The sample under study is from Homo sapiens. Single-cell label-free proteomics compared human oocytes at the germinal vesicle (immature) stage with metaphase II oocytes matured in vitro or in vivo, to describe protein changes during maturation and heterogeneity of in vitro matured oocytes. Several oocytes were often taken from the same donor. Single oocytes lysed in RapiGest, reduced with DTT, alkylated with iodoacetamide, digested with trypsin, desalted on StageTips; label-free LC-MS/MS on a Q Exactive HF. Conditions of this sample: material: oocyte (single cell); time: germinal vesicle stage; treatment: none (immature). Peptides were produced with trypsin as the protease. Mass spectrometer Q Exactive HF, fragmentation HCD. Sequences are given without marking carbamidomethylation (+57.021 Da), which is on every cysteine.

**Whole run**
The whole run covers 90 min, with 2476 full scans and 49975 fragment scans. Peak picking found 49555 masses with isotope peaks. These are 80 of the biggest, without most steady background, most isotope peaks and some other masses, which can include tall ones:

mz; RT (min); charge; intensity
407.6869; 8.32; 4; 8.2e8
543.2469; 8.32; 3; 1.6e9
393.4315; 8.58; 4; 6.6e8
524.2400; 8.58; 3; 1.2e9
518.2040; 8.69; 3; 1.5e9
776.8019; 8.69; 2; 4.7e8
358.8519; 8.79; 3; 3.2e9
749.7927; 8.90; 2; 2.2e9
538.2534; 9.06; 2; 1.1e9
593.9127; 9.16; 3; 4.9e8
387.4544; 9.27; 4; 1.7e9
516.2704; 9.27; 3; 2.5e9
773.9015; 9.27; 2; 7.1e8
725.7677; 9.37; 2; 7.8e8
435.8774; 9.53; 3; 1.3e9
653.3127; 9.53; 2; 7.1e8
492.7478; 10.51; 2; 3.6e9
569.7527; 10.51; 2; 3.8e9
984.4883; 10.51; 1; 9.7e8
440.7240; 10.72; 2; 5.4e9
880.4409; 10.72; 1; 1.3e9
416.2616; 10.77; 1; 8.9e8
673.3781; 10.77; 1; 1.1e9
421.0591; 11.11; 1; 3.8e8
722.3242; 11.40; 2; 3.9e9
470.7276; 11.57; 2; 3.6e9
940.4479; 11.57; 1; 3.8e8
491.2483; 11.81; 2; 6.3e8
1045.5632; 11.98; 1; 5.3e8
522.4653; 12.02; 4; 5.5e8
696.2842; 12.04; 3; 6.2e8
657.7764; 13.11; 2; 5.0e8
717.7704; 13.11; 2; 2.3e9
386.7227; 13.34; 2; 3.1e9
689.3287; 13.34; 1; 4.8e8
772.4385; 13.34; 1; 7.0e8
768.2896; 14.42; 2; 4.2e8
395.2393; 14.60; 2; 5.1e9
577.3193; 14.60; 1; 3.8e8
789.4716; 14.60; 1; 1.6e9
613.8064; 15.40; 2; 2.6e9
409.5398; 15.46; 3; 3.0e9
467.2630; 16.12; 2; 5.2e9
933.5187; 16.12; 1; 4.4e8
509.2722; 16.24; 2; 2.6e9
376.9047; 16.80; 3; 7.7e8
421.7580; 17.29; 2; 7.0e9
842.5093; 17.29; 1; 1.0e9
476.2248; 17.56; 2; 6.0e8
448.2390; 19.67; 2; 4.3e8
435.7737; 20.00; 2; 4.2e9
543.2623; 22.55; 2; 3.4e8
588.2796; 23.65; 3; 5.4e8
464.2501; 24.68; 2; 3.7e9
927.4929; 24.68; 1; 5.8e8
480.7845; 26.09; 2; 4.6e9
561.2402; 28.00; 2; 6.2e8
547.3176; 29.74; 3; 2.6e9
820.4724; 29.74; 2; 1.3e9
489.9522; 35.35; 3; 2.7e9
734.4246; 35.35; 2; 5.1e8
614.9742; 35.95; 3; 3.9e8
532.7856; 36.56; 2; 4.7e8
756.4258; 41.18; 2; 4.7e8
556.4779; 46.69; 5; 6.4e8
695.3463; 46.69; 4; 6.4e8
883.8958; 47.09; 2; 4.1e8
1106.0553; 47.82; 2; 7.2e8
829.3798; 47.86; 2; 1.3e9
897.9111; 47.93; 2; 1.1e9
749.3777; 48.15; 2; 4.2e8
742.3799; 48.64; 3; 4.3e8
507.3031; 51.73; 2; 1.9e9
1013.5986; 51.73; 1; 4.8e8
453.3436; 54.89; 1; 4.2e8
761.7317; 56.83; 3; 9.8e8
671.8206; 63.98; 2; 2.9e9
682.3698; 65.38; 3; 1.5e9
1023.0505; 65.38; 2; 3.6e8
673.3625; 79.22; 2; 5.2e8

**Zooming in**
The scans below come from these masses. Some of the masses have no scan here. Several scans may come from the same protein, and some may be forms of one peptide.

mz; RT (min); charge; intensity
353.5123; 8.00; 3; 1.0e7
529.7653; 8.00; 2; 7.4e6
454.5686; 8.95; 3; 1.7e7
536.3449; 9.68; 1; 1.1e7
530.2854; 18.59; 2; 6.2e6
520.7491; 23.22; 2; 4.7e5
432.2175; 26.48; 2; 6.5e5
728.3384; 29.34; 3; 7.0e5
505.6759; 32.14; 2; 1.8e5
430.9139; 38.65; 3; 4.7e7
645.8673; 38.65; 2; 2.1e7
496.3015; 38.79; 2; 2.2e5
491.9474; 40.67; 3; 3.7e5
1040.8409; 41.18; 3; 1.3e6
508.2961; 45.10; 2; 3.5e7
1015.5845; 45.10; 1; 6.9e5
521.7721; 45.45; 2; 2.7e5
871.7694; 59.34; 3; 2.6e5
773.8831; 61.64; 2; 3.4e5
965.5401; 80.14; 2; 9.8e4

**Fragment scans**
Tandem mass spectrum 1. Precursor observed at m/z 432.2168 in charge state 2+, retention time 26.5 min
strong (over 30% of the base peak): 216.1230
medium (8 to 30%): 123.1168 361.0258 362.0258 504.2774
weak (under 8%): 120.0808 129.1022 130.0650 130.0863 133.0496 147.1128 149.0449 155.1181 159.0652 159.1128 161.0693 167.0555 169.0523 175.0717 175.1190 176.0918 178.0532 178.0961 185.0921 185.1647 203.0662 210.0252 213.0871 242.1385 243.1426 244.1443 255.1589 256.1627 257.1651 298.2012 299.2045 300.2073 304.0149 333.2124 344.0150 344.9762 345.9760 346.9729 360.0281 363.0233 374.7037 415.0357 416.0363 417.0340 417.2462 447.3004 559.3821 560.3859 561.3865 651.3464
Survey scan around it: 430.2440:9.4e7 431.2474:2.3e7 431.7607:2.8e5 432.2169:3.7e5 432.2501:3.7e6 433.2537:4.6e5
Ranking:
#1 DPFSIER (strong)
Protein: Cytoplasmic polyadenylation element-binding protein 1 (CPEB1, Q9BZB8)
Annotation: 175.1190: y1 +R, 417.2462: y3 +IE, 504.2774: y4 +S, 651.3464: y5 +F, 374.7037: y6^2 +P, 213.0871: b2 +DP, 185.0921: a2, 120.0808: imm. F

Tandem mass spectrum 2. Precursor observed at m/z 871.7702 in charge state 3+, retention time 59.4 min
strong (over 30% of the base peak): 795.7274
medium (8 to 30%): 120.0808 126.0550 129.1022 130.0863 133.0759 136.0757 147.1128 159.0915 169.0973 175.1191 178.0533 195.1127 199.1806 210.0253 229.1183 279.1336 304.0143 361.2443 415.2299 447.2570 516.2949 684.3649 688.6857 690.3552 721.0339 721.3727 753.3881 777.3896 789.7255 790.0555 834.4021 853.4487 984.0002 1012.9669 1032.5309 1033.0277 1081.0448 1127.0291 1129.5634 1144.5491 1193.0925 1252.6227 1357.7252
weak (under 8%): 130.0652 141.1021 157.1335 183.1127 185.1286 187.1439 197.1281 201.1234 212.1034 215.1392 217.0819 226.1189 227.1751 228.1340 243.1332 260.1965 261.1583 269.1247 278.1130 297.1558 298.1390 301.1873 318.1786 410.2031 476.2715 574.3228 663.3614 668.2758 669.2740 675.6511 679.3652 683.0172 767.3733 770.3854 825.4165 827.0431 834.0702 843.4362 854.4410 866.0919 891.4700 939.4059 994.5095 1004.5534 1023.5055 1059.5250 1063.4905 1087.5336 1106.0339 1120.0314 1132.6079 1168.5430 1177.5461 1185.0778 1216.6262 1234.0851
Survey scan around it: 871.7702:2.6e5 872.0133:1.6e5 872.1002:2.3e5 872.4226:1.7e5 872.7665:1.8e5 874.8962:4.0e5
Ranking:
#1 LDPNGEAEILVFGRPSYQEDTIK + a sodium ion in place of a proton (+21.982 Da) (site open) (weak)
Protein: KH domain-containing protein 3 (KHDC3L, Q587J8), if the peptide is right
Annotation: 147.1128: y1 +K, 260.1965: y2 +I, 361.2443: y3 +T, 476.2715: y4 +D, 770.3854: y13^2, 1087.5336: y19^2, 1144.5491: y20^2 +N, 1193.0925: y21^2 +P, 795.7274: y21^3, 834.0702: y22^3 +D, 229.1183: b2 +LD, 767.3733: b14^2, 1127.0291: b20^2, 1177.5461: b21^2 +T, 1234.0851: b22^2 +I, 129.1022: y1-H2O, 130.0863: y1-NH3, 1063.4905: y9-NH3, 1168.5430: b21-H2O^2, 201.1234: a2, 866.0919: precursor-NH3^3, 120.0808: imm. F, 136.0757: imm. Y, 834.4021: y22^3+i

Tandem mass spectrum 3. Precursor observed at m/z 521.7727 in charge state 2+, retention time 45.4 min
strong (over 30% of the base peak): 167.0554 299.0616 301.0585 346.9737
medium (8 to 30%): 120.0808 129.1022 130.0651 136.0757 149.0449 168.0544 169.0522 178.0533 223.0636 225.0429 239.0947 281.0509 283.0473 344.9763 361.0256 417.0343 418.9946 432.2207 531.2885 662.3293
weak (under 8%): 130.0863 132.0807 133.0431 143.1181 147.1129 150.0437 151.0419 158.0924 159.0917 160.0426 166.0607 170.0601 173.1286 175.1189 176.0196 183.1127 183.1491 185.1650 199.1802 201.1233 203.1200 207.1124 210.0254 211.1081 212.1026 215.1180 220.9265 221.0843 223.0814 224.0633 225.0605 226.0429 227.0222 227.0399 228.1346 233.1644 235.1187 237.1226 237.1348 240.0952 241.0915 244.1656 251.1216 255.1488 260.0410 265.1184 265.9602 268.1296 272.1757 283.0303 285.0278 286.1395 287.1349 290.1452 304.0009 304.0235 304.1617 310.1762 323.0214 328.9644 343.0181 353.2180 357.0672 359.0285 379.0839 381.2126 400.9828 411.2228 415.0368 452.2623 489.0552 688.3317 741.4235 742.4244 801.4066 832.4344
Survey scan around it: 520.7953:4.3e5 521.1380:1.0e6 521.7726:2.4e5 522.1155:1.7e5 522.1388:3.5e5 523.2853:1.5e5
Ranking:
#1 [Gln->pyro-Glu]-QVGLMVQER (strong)
Protein: Alpha-aminoadipic semialdehyde dehydrogenase (ALDH7A1, P49419)
Annotation: 175.1189: y1 +R, 304.1617: y2 +E, 432.2207: y3 +Q, 531.2885: y4 +V, 662.3293: y5 +M, 832.4344: y7 +GL, 211.1081: b2 +[Gln->pyro-Glu]-QV, 268.1296: b3 +G, 381.2126: b4 +L, 158.0924: y1-NH3, 287.1349: y2-NH3, 183.1127: a2, 353.2180: a4

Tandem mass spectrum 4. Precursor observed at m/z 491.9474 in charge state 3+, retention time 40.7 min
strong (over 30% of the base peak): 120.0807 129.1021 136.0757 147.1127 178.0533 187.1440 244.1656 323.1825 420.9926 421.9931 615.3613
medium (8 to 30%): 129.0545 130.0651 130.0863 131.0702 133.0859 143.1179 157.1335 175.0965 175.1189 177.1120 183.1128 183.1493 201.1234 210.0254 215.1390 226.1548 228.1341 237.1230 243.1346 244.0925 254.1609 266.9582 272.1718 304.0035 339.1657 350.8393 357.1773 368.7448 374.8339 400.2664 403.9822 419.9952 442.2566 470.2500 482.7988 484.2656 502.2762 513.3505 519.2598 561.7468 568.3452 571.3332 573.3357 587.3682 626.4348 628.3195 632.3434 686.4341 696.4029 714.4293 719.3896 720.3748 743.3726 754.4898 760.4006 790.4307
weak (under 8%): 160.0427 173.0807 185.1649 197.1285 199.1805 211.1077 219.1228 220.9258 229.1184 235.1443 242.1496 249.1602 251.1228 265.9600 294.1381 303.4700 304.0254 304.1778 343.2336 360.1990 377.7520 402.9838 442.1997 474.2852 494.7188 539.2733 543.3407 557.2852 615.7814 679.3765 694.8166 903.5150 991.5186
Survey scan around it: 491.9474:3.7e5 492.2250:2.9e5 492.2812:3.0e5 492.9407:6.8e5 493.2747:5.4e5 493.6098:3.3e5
Ranking:
#1 RFPTLVQLM[Oxidation]QPK (very strong)
Protein: KH domain-containing protein 3 (KHDC3L, Q587J8)
Annotation: 147.1127: y1 +K, 244.1656: y2 +P, 519.2598: y4 +M[Oxidation]Q, 632.3434: y5 +L, 760.4006: y6 +Q, 304.1778: b2 +RF, 502.2762: b4 +PT, 615.3613: b5 +L, 714.4293: b6 +V, 129.1021: y1-H2O, 130.0863: y1-NH3, 226.1548: y2-H2O, 568.3452: y5-CH4SO, 696.4029: y6-CH4SO, 743.3726: y6-NH3, 484.2656: b4-H2O, 474.2852: a4, 587.3682: a5, 686.4341: a6, 120.0807: imm. F

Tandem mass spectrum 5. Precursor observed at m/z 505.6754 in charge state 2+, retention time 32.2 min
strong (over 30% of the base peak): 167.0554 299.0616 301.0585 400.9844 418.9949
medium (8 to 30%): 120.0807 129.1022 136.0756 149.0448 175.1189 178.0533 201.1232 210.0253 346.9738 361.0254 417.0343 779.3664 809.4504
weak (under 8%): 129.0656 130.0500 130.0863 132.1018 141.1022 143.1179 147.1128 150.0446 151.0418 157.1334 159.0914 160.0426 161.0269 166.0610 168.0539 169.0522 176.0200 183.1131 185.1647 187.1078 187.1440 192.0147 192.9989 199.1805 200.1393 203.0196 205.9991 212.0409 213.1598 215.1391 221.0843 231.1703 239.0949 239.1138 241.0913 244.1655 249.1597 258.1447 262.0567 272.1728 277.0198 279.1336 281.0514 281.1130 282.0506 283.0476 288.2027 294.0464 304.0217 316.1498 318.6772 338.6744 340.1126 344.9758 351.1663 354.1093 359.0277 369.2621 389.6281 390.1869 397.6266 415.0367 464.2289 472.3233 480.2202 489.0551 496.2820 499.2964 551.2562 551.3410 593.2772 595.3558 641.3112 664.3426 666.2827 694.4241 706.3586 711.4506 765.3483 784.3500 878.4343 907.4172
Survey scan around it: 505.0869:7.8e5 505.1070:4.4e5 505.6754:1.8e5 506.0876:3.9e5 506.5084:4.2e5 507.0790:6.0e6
Ranking: no peptide assigned

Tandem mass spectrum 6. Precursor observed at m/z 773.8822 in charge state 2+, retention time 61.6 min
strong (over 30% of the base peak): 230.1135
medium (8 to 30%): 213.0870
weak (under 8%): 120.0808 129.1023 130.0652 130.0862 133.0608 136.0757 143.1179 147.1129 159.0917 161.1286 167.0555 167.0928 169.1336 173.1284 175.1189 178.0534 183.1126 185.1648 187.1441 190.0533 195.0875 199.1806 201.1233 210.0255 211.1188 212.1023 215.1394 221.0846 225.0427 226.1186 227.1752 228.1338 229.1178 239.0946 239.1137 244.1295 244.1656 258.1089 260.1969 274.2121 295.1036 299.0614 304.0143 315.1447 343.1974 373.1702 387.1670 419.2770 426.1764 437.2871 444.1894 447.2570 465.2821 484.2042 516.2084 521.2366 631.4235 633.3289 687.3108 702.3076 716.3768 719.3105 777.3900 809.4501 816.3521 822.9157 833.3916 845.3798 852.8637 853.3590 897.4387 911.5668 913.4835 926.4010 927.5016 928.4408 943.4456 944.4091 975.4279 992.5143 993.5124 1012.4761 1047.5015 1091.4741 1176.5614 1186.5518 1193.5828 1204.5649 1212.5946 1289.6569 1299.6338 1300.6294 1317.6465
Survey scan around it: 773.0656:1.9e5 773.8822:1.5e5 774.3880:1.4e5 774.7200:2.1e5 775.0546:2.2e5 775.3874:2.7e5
Ranking:
#1 DKEWQEQFLIPN (very strong)
Protein: Protein NipSnap homolog 3A (NIPSNAP3A, Q9UFN0)
Annotation: 133.0608: y1 +N, 230.1135: y2 +P, 343.1974: y3 +I, 244.1295: b2 +DK, 373.1702: b3 +E, 687.3108: b5 +WQ, 816.3521: b6 +E, 944.4091: b7 +Q, 1091.4741: b8 +F, 1204.5649: b9 +L, 1317.6465: b10 +I, 212.1023: y2-H2O, 213.0870: y2-NH3, 226.1186: b2-H2O, 926.4010: b7-H2O, 1186.5518: b9-H2O, 1299.6338: b10-H2O, 1300.6294: b10-NH3, 1176.5614: a9, 1289.6569: a10, 199.1806: int LI-CO, 227.1752: int LI, 258.1089: int QE, 315.1447: int WQ, 426.1764: int EWQ-H2O, 444.1894: int EWQ, 120.0808: imm. F, 159.0917: imm. W

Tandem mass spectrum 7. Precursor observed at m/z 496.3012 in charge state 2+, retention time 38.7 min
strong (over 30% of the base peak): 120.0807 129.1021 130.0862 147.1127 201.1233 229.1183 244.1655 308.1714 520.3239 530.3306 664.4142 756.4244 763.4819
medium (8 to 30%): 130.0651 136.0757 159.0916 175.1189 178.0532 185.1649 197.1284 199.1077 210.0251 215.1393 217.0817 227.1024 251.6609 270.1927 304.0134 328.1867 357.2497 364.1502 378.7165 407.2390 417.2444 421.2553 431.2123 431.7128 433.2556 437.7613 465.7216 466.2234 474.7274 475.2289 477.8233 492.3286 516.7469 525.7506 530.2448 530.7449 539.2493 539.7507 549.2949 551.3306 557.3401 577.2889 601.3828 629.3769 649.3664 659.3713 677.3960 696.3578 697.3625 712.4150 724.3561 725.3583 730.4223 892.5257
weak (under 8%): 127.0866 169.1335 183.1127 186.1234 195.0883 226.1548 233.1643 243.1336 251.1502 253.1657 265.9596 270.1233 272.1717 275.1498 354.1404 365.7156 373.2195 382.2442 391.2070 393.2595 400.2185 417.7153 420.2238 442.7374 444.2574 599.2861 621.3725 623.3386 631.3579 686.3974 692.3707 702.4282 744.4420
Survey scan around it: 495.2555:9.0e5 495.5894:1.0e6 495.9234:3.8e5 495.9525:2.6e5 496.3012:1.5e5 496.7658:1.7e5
Ranking:
#1 VEVLGHLPK (very strong)
Protein: KH domain-containing protein 3 (KHDC3L, Q587J8)
Annotation: 147.1127: y1 +K, 244.1655: y2 +P, 357.2497: y3 +L, 551.3306: y5 +GH, 664.4142: y6 +L, 763.4819: y7 +V, 382.2442: y7^2, 892.5257: y8 +E, 229.1183: b2 +VE, 328.1867: b3 +V, 129.1021: y1-H2O, 130.0862: y1-NH3, 226.1548: y2-H2O, 437.7613: y8-H2O^2, 730.4223: b7-H2O, 365.7156: b7-H2O^2, 201.1233: a2, 308.1714: int LGH, 407.2390: int VLGH, 421.2553: int LGHL

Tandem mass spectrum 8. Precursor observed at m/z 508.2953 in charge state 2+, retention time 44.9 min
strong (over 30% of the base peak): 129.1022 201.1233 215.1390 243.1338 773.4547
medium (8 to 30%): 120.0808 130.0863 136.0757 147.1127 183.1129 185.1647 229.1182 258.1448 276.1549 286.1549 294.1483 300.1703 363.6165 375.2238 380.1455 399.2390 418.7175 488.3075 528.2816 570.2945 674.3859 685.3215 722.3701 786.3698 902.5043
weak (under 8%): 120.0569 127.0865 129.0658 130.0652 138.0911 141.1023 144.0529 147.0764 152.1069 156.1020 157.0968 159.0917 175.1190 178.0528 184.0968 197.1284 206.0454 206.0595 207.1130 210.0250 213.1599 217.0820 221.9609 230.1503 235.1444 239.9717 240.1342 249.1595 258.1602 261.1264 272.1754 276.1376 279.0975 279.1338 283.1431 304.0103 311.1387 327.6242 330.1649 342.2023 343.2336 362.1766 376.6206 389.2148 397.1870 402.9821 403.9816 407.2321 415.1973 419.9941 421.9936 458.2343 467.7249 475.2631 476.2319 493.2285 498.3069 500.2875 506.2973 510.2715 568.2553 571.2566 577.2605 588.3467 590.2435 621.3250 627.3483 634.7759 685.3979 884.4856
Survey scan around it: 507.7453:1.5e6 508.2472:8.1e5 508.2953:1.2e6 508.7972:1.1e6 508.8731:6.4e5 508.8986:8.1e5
Ranking:
#1 LEVWLVEK (very strong)
Protein: KH domain-containing protein 3 (KHDC3L, Q587J8)
Annotation: 147.1127: y1 +K, 276.1549: y2 +E, 375.2238: y3 +V, 488.3075: y4 +L, 674.3859: y5 +W, 773.4547: y6 +V, 902.5043: y7 +E, 243.1338: b2 +LE, 342.2023: b3 +V, 528.2816: b4 +W, 129.1022: y1-H2O, 130.0863: y1-NH3, 258.1448: y2-H2O, 884.4856: y7-H2O, 510.2715: b4-H2O, 215.1390: a2, 500.2875: a4, 397.1870: int EVW-H2O, 399.2390: int VWL, 415.1973: int EVW, 498.3069: int VWLV, 159.0917: imm. W

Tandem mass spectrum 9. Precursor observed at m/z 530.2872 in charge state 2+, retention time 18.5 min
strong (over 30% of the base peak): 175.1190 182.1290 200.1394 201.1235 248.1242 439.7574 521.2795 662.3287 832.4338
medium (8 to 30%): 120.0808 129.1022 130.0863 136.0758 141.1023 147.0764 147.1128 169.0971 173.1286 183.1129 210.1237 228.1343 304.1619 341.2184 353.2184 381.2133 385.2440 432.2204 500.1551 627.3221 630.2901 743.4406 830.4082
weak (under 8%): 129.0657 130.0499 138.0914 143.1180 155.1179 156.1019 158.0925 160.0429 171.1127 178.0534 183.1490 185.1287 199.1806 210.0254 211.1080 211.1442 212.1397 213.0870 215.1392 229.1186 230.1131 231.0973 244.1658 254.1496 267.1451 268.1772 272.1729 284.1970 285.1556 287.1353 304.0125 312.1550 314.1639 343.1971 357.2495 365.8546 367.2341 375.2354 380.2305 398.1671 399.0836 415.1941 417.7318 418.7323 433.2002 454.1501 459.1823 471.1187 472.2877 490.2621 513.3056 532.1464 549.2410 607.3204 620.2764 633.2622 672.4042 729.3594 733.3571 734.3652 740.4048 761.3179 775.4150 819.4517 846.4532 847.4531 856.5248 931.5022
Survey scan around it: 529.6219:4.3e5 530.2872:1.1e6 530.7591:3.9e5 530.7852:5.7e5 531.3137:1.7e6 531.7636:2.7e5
Compared with scan 3, the neutral mass is about 17.03 Da heavier. The peaks in common include scan 3's y1, y2, y3, y5 and y7. Moved by the same mass: that scan's b2 to 228.1343, b3 to 285.1556.
Ranking:
#1 QVGLMVQER (very strong)
Protein: Alpha-aminoadipic semialdehyde dehydrogenase (ALDH7A1, P49419)
Annotation: 175.1190: y1 +R, 304.1619: y2 +E, 432.2204: y3 +Q, 662.3287: y5 +MV, 775.4150: y6 +L, 832.4338: y7 +G, 931.5022: y8 +V, 228.1343: b2 +QV, 285.1556: b3 +G, 158.0925: y1-NH3, 287.1353: y2-NH3, 415.1941: y3-NH3, 210.1237: b2-H2O, 211.1080: b2-NH3, 267.1451: b3-H2O, 380.2305: b4-H2O, 381.2133: b4-NH3, 200.1394: a2, 521.2795: precursor-H2O^2
Looks chimeric with: DITVCEPPK, charge 2, m/z 529.76; its peaks: 147.1128: y1, 229.1186: b2, 244.1658: y2, 341.2184: y3, 630.2901: y5, 729.3594: y6, 830.4082: y7

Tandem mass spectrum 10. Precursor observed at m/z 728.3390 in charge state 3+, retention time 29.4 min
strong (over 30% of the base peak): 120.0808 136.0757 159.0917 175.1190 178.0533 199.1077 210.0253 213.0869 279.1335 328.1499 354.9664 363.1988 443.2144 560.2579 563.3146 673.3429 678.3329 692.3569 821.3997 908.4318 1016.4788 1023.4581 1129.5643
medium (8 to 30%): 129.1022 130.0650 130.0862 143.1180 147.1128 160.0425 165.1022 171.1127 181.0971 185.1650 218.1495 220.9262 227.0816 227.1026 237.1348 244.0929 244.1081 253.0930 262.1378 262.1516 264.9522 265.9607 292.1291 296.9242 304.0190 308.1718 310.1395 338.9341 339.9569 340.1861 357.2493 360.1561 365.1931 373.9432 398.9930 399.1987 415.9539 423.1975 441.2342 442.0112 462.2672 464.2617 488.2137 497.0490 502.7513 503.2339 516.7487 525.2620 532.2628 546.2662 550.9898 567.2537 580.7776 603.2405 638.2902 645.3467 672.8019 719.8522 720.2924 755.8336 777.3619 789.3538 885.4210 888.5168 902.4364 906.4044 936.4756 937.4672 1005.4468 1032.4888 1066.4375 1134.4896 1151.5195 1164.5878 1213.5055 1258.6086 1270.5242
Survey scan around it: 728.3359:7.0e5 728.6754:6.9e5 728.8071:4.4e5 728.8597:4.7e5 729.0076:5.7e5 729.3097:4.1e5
Ranking:
#1 GIHDHLPDFQDSEETVTSR (very strong)
Protein: Cytoplasmic polyadenylation element-binding protein 1 (CPEB1, Q9BZB8)
Annotation: 175.1190: y1 +R, 262.1516: y2 +S, 363.1988: y3 +T, 462.2672: y4 +V, 563.3146: y5 +T, 692.3569: y6 +E, 821.3997: y7 +E, 908.4318: y8 +S, 1023.4581: y9 +D, 1151.5195: y10 +Q, 755.8336: y13^2 +PDF, 171.1127: b2 +GI, 308.1718: b3 +H, 423.1975: b4 +D, 560.2579: b5 +H, 673.3429: b6 +L, 885.4210: b8 +PD, 443.2144: b8^2, 1032.4888: b9 +F, 516.7487: b9^2, 580.7776: b10^2 +Q, 638.2902: b11^2 +D, 1005.4468: y9-H2O, 1134.4896: y10-NH3, 567.2537: y10-H2O^2, 672.8019: b12-H2O^2, 143.1180: a2, 532.2628: a5, 645.3467: a6, 360.1561: int PDF, 488.2137: int PDFQ, 503.2339: int IHDH, 603.2405: int PDFQD, 120.0808: imm. F

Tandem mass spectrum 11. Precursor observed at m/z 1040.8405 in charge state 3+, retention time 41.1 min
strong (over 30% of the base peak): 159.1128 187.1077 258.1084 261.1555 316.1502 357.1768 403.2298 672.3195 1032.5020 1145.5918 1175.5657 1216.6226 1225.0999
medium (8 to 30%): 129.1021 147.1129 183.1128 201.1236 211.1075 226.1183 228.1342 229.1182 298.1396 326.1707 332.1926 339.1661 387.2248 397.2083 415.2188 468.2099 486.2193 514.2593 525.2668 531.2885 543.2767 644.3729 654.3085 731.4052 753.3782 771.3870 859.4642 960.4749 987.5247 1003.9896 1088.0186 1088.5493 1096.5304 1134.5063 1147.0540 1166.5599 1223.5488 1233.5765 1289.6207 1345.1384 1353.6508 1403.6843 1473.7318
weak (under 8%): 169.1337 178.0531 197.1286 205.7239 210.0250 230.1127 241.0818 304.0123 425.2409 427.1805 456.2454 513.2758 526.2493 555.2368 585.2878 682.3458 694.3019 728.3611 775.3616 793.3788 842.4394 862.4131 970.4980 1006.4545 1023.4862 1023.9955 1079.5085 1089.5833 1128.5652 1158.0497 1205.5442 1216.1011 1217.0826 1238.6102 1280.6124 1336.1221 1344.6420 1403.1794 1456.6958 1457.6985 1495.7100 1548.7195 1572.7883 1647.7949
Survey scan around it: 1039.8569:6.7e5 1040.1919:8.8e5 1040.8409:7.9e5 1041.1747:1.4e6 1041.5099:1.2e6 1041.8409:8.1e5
Ranking:
#1 SVEVQEVGTQGSPVEVQEAGTQQSLQAANK + a sodium ion in place of a proton (+21.982 Da) (site open) (strong)
Protein: KH domain-containing protein 3 (KHDC3L, Q587J8)
Annotation: 147.1129: y1 +K, 261.1555: y2 +N, 332.1926: y3 +A, 403.2298: y4 +A, 531.2885: y5 +Q, 644.3729: y6 +L, 731.4052: y7 +S, 859.4642: y8 +Q, 987.5247: y9 +Q, 1145.5918: y11 +GT, 1216.6226: y12 +A, 1473.7318: y14 +QE, 1572.7883: y15 +V, 862.4131: y16^2 +E[Cation:Na], 960.4749: y18^2 +PV, 1003.9896: y19^2 +S, 1032.5020: y20^2 +G, 1096.5304: y21^2 +Q, 1147.0540: y22^2 +T, 1175.5657: y23^2 +G, 1225.0999: y24^2 +V, 1289.6207: y25^2 +E, 1353.6508: y26^2 +Q, 1403.1794: y27^2 +V, 187.1077: b2 +SV, 316.1502: b3 +E, 415.2188: b4 +V, 543.2767: b5 +Q, 672.3195: b6 +E, 771.3870: b7 +V, 1548.7195: b15, 1647.7949: b16 +V, 129.1021: y1-H2O, 514.2593: y5-NH3, 842.4394: y8-NH3, 970.4980: y9-NH3, 1128.5652: y11-NH3, 1456.6958: y14-NH3, 728.3611: y14-H2O^2, 1023.9955: y20-NH3^2, 1088.0186: y21-NH3^2, 1166.5599: y23-H2O^2, 1216.1011: y24-H2O^2, 1344.6420: y26-H2O^2, 1345.1384: y26-NH3^2, 298.1396: b3-H2O, 397.2083: b4-H2O, 525.2668: b5-H2O, 526.2493: b5-NH3, 654.3085: b6-H2O, 753.3782: b7-H2O, 1280.6124: b13-H2O, 159.1128: a2, 387.2248: a4, 169.1337: int PV-CO, 183.1128: int SL-H2O, 197.1286: int PV, 201.1236: int SL, 211.1075: int VE-H2O, 228.1342: int VQ, 229.1182: int VE, 230.1127: int TQ, 258.1084: int QE, 339.1661: int EVQ-H2O, 357.1768: int EVQ, 456.2454: int VEVQ, 486.2193: int EVQE, 1403.6843: y27^2+i, 1457.6985: y14-NH3+i

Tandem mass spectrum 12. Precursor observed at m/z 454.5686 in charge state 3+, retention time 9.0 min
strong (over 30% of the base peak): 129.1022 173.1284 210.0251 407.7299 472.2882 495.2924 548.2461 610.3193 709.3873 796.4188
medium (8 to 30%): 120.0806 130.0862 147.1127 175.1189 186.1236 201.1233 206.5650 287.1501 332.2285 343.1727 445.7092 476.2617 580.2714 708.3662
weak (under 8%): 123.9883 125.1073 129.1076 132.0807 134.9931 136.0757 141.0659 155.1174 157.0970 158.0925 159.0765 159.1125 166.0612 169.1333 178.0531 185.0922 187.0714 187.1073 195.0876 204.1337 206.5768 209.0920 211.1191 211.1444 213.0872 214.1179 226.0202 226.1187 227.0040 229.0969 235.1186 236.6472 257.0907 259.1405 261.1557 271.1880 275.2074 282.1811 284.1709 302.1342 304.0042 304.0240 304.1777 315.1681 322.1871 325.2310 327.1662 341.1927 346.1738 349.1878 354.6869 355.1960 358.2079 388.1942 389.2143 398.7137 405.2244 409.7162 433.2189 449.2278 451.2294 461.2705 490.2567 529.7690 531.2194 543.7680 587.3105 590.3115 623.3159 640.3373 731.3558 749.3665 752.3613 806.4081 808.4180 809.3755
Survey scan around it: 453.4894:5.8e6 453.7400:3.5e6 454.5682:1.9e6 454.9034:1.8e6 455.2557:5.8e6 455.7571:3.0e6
Ranking:
#1 FREDARDPVTR (very strong)
Protein: KH domain-containing protein 3 (KHDC3L, Q587J8)
Annotation: 175.1189: y1 +R, 472.2882: y4 +PVT, 236.6472: y4^2, 587.3105: y5 +D, 407.7299: y7^2 +AR, 529.7690: y9^2 +ED, 304.1777: b2 +FR, 433.2189: b3 +E, 548.2461: b4 +D, 388.1942: b6^2 +AR, 445.7092: b7^2 +D, 543.7680: b9^2 +PV, 158.0925: y1-NH3, 259.1405: y2-NH3, 358.2079: y3-NH3, 287.1501: b2-NH3, 531.2194: b4-NH3, 405.2244: a3, 343.1727: int DAR, 120.0806: imm. F

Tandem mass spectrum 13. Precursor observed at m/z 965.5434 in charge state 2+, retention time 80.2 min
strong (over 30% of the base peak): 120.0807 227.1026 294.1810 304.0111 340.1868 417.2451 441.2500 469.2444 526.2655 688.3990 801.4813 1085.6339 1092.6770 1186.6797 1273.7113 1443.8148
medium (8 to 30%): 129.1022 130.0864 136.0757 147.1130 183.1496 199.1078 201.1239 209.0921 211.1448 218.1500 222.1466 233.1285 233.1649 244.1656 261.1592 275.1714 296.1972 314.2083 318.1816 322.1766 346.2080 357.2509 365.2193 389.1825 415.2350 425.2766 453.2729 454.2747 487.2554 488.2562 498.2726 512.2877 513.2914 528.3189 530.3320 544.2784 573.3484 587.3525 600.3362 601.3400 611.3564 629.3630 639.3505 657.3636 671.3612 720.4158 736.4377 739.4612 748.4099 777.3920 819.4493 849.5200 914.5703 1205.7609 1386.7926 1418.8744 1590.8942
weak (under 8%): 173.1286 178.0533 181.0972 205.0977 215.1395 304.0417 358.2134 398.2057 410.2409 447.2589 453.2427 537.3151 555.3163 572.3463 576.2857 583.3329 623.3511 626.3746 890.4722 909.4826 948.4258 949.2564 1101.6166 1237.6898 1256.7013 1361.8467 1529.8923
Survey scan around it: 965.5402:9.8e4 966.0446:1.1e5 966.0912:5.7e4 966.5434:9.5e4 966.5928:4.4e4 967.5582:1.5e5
Ranking:
#1 EPLFGISTGNLITGLAAGAK (strong)
Protein: Carbamoyl-phosphate synthase [ammonia], mitochondrial (CPS1, P31327)
Annotation: 147.1130: y1 +K, 218.1500: y2 +A, 275.1714: y3 +G, 346.2080: y4 +A, 417.2451: y5 +A, 530.3320: y6 +L, 587.3525: y7 +G, 688.3990: y8 +T, 801.4813: y9 +I, 914.5703: y10 +L, 1085.6339: y12 +GN, 1186.6797: y13 +T, 1273.7113: y14 +S, 1386.7926: y15 +I, 1443.8148: y16 +G, 1590.8942: y17 +F, 227.1026: b2 +EP, 340.1868: b3 +L, 487.2554: b4 +F, 544.2784: b5 +G, 657.3636: b6 +I, 129.1022: y1-H2O, 130.0864: y1-NH3, 201.1239: y2-NH3, 209.0921: b2-H2O, 322.1766: b3-H2O, 469.2444: b4-H2O, 526.2655: b5-H2O, 639.3505: b6-H2O, 199.1078: a2, 629.3630: a6, 183.1496: int PL-CO, 205.0977: int FG, 211.1448: int PL, 215.1395: int IT, 233.1649: int LF-CO, 261.1592: int LF, 318.1816: int LFG, 358.2134: int PLF, 415.2350: int PLFG, 528.3189: int PLFGI, 120.0807: imm. F

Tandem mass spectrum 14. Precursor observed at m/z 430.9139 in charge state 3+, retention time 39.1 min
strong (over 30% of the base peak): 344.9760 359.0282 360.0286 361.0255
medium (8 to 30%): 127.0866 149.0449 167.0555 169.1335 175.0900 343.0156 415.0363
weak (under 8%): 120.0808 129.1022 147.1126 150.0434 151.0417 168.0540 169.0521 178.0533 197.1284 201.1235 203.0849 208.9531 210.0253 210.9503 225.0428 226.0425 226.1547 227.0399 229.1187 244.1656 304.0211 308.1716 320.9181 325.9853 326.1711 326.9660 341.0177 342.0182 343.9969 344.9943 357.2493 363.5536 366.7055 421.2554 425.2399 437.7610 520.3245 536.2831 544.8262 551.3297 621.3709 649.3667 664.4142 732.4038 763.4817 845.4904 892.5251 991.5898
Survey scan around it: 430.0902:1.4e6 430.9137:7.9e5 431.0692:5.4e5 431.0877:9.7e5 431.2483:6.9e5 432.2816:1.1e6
Relative to scan 7, the neutral mass is about 299.13 Da heavier. Shared peaks include scan 7's y1, y2, y3, y5, y6, y7 and y8.
Ranking:
#1 AMPVEVLGHLPK (strong)
Protein: KH domain-containing protein 3 (KHDC3L, Q587J8)
Annotation: 147.1126: y1 +K, 244.1656: y2 +P, 357.2493: y3 +L, 551.3297: y5 +GH, 664.4142: y6 +L, 763.4817: y7 +V, 892.5251: y8 +E, 991.5898: y9 +V, 544.8262: y10^2 +P, 363.5536: y10^3, 203.0849: b2 +AM, 129.1022: y1-H2O, 226.1547: y2-H2O, 437.7610: y8-H2O^2, 175.0900: a2, 425.2399: precursor-NH3^3

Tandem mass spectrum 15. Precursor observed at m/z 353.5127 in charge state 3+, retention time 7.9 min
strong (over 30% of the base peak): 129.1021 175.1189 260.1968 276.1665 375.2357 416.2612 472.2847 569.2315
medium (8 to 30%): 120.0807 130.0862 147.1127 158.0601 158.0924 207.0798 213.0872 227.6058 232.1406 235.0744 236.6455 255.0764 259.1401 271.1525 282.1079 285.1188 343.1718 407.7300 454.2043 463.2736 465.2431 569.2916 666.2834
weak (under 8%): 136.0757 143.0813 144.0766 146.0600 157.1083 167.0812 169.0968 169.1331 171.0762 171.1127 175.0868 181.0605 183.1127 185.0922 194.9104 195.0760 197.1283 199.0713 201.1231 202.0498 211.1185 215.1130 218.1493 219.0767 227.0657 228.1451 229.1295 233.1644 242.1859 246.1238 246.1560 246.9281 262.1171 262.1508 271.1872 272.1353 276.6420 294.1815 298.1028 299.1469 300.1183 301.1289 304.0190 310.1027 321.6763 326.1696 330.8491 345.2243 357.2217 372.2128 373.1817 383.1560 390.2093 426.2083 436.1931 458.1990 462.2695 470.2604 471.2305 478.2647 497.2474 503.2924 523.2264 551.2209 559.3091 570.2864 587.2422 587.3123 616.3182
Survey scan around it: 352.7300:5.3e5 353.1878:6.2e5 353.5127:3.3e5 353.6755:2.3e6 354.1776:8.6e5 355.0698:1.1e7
Relative to scan 12, this peptide measures about 303.17 Da lighter. Shared peaks include that scan's y1, y4, y4^2, y5 and y7^2.
Ranking:
#1 EDARDPVTR (very strong)
Protein: KH domain-containing protein 3 (KHDC3L, Q587J8)
Annotation: 175.1189: y1 +R, 276.1665: y2 +T, 375.2357: y3 +V, 472.2847: y4 +P, 236.6455: y4^2, 587.3123: y5 +D, 372.2128: y6^2 +R, 407.7300: y7^2 +A, 465.2431: y8^2 +D, 587.2422: b5, 157.1083: y1-H2O, 158.0924: y1-NH3, 259.1401: y2-NH3, 357.2217: y3-H2O, 570.2864: y5-NH3, 227.0657: b2-H2O, 298.1028: b3-H2O, 454.2043: b4-H2O, 227.6058: b4-H2O^2, 569.2315: b5-H2O, 285.1188: b5-H2O^2, 666.2834: b6-H2O, 169.1331: int PV-CO, 183.1127: int VT-H2O, 185.0922: int DP-CO, 197.1283: int PV, 201.1231: int VT, 213.0872: int DP, 228.1451: int AR, 272.1353: int RD, 343.1718: int DAR, 458.1990: int DARD

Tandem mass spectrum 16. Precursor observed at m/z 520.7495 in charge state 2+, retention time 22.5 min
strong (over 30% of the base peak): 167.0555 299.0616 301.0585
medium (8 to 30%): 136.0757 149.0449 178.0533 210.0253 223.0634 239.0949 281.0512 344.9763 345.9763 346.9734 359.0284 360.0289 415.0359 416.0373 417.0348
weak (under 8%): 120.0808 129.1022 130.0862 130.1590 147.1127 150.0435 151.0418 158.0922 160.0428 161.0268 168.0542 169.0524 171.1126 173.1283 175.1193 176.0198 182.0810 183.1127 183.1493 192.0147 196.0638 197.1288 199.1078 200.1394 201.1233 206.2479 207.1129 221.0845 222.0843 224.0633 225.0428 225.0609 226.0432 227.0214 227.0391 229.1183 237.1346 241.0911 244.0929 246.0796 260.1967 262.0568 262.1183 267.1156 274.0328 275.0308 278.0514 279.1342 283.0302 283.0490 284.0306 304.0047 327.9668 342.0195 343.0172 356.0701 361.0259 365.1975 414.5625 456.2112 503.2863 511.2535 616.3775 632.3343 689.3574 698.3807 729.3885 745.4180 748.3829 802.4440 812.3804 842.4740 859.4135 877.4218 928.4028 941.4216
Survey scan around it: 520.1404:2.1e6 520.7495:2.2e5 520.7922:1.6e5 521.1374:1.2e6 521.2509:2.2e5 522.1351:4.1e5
Ranking: not identified

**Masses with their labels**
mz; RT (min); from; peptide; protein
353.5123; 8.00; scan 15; EDARDPVTR; KHDC3L
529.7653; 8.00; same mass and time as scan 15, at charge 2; EDARDPVTR; KHDC3L
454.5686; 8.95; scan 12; FREDARDPVTR; KHDC3L
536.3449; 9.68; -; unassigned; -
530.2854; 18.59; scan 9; QVGLMVQER; ALDH7A1
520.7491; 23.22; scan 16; unassigned; -
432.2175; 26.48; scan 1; DPFSIER; CPEB1
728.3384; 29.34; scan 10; GIHDHLPDFQDSEETVTSR; CPEB1
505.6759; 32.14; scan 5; unassigned; -
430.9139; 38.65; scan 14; AMPVEVLGHLPK; KHDC3L
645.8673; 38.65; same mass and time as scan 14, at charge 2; AMPVEVLGHLPK; KHDC3L
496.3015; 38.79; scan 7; VEVLGHLPK; KHDC3L
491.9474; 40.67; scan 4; RFPTLVQLM[Oxidation]QPK; KHDC3L
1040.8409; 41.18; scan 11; SVEVQEVGTQGSPVEVQEAGTQQSLQAANK, carrying a sodium ion in place of a proton (+21.982 Da) at an undetermined site; KHDC3L
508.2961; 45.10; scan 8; LEVWLVEK; KHDC3L
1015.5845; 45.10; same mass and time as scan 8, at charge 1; LEVWLVEK; KHDC3L
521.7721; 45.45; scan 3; [Gln->pyro-Glu]-QVGLMVQER; ALDH7A1
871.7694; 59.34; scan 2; LDPNGEAEILVFGRPSYQEDTIK + a sodium ion in place of a proton (+21.982 Da) (site open) (only a guess); KHDC3L, if the peptide is right
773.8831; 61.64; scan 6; DKEWQEQFLIPN; NIPSNAP3A
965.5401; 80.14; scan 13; EPLFGISTGNLITGLAAGAK; CPS1

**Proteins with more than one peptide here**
- Scans 1 and 10: 2 peptides of Cytoplasmic polyadenylation element-binding protein 1 (CPEB1, Q9BZB8). These scans cover residues 57-75 and 271-277 of its 566 residues.
- Scans 4, 7, 8, 11, 12, 14 and 15: 7 peptides of KH domain-containing protein 3 (KHDC3L, Q587J8). These scans cover residues 6-29, 47-54, 159-188 and 206-216 of its 217 residues. Scan 2 may belong here too.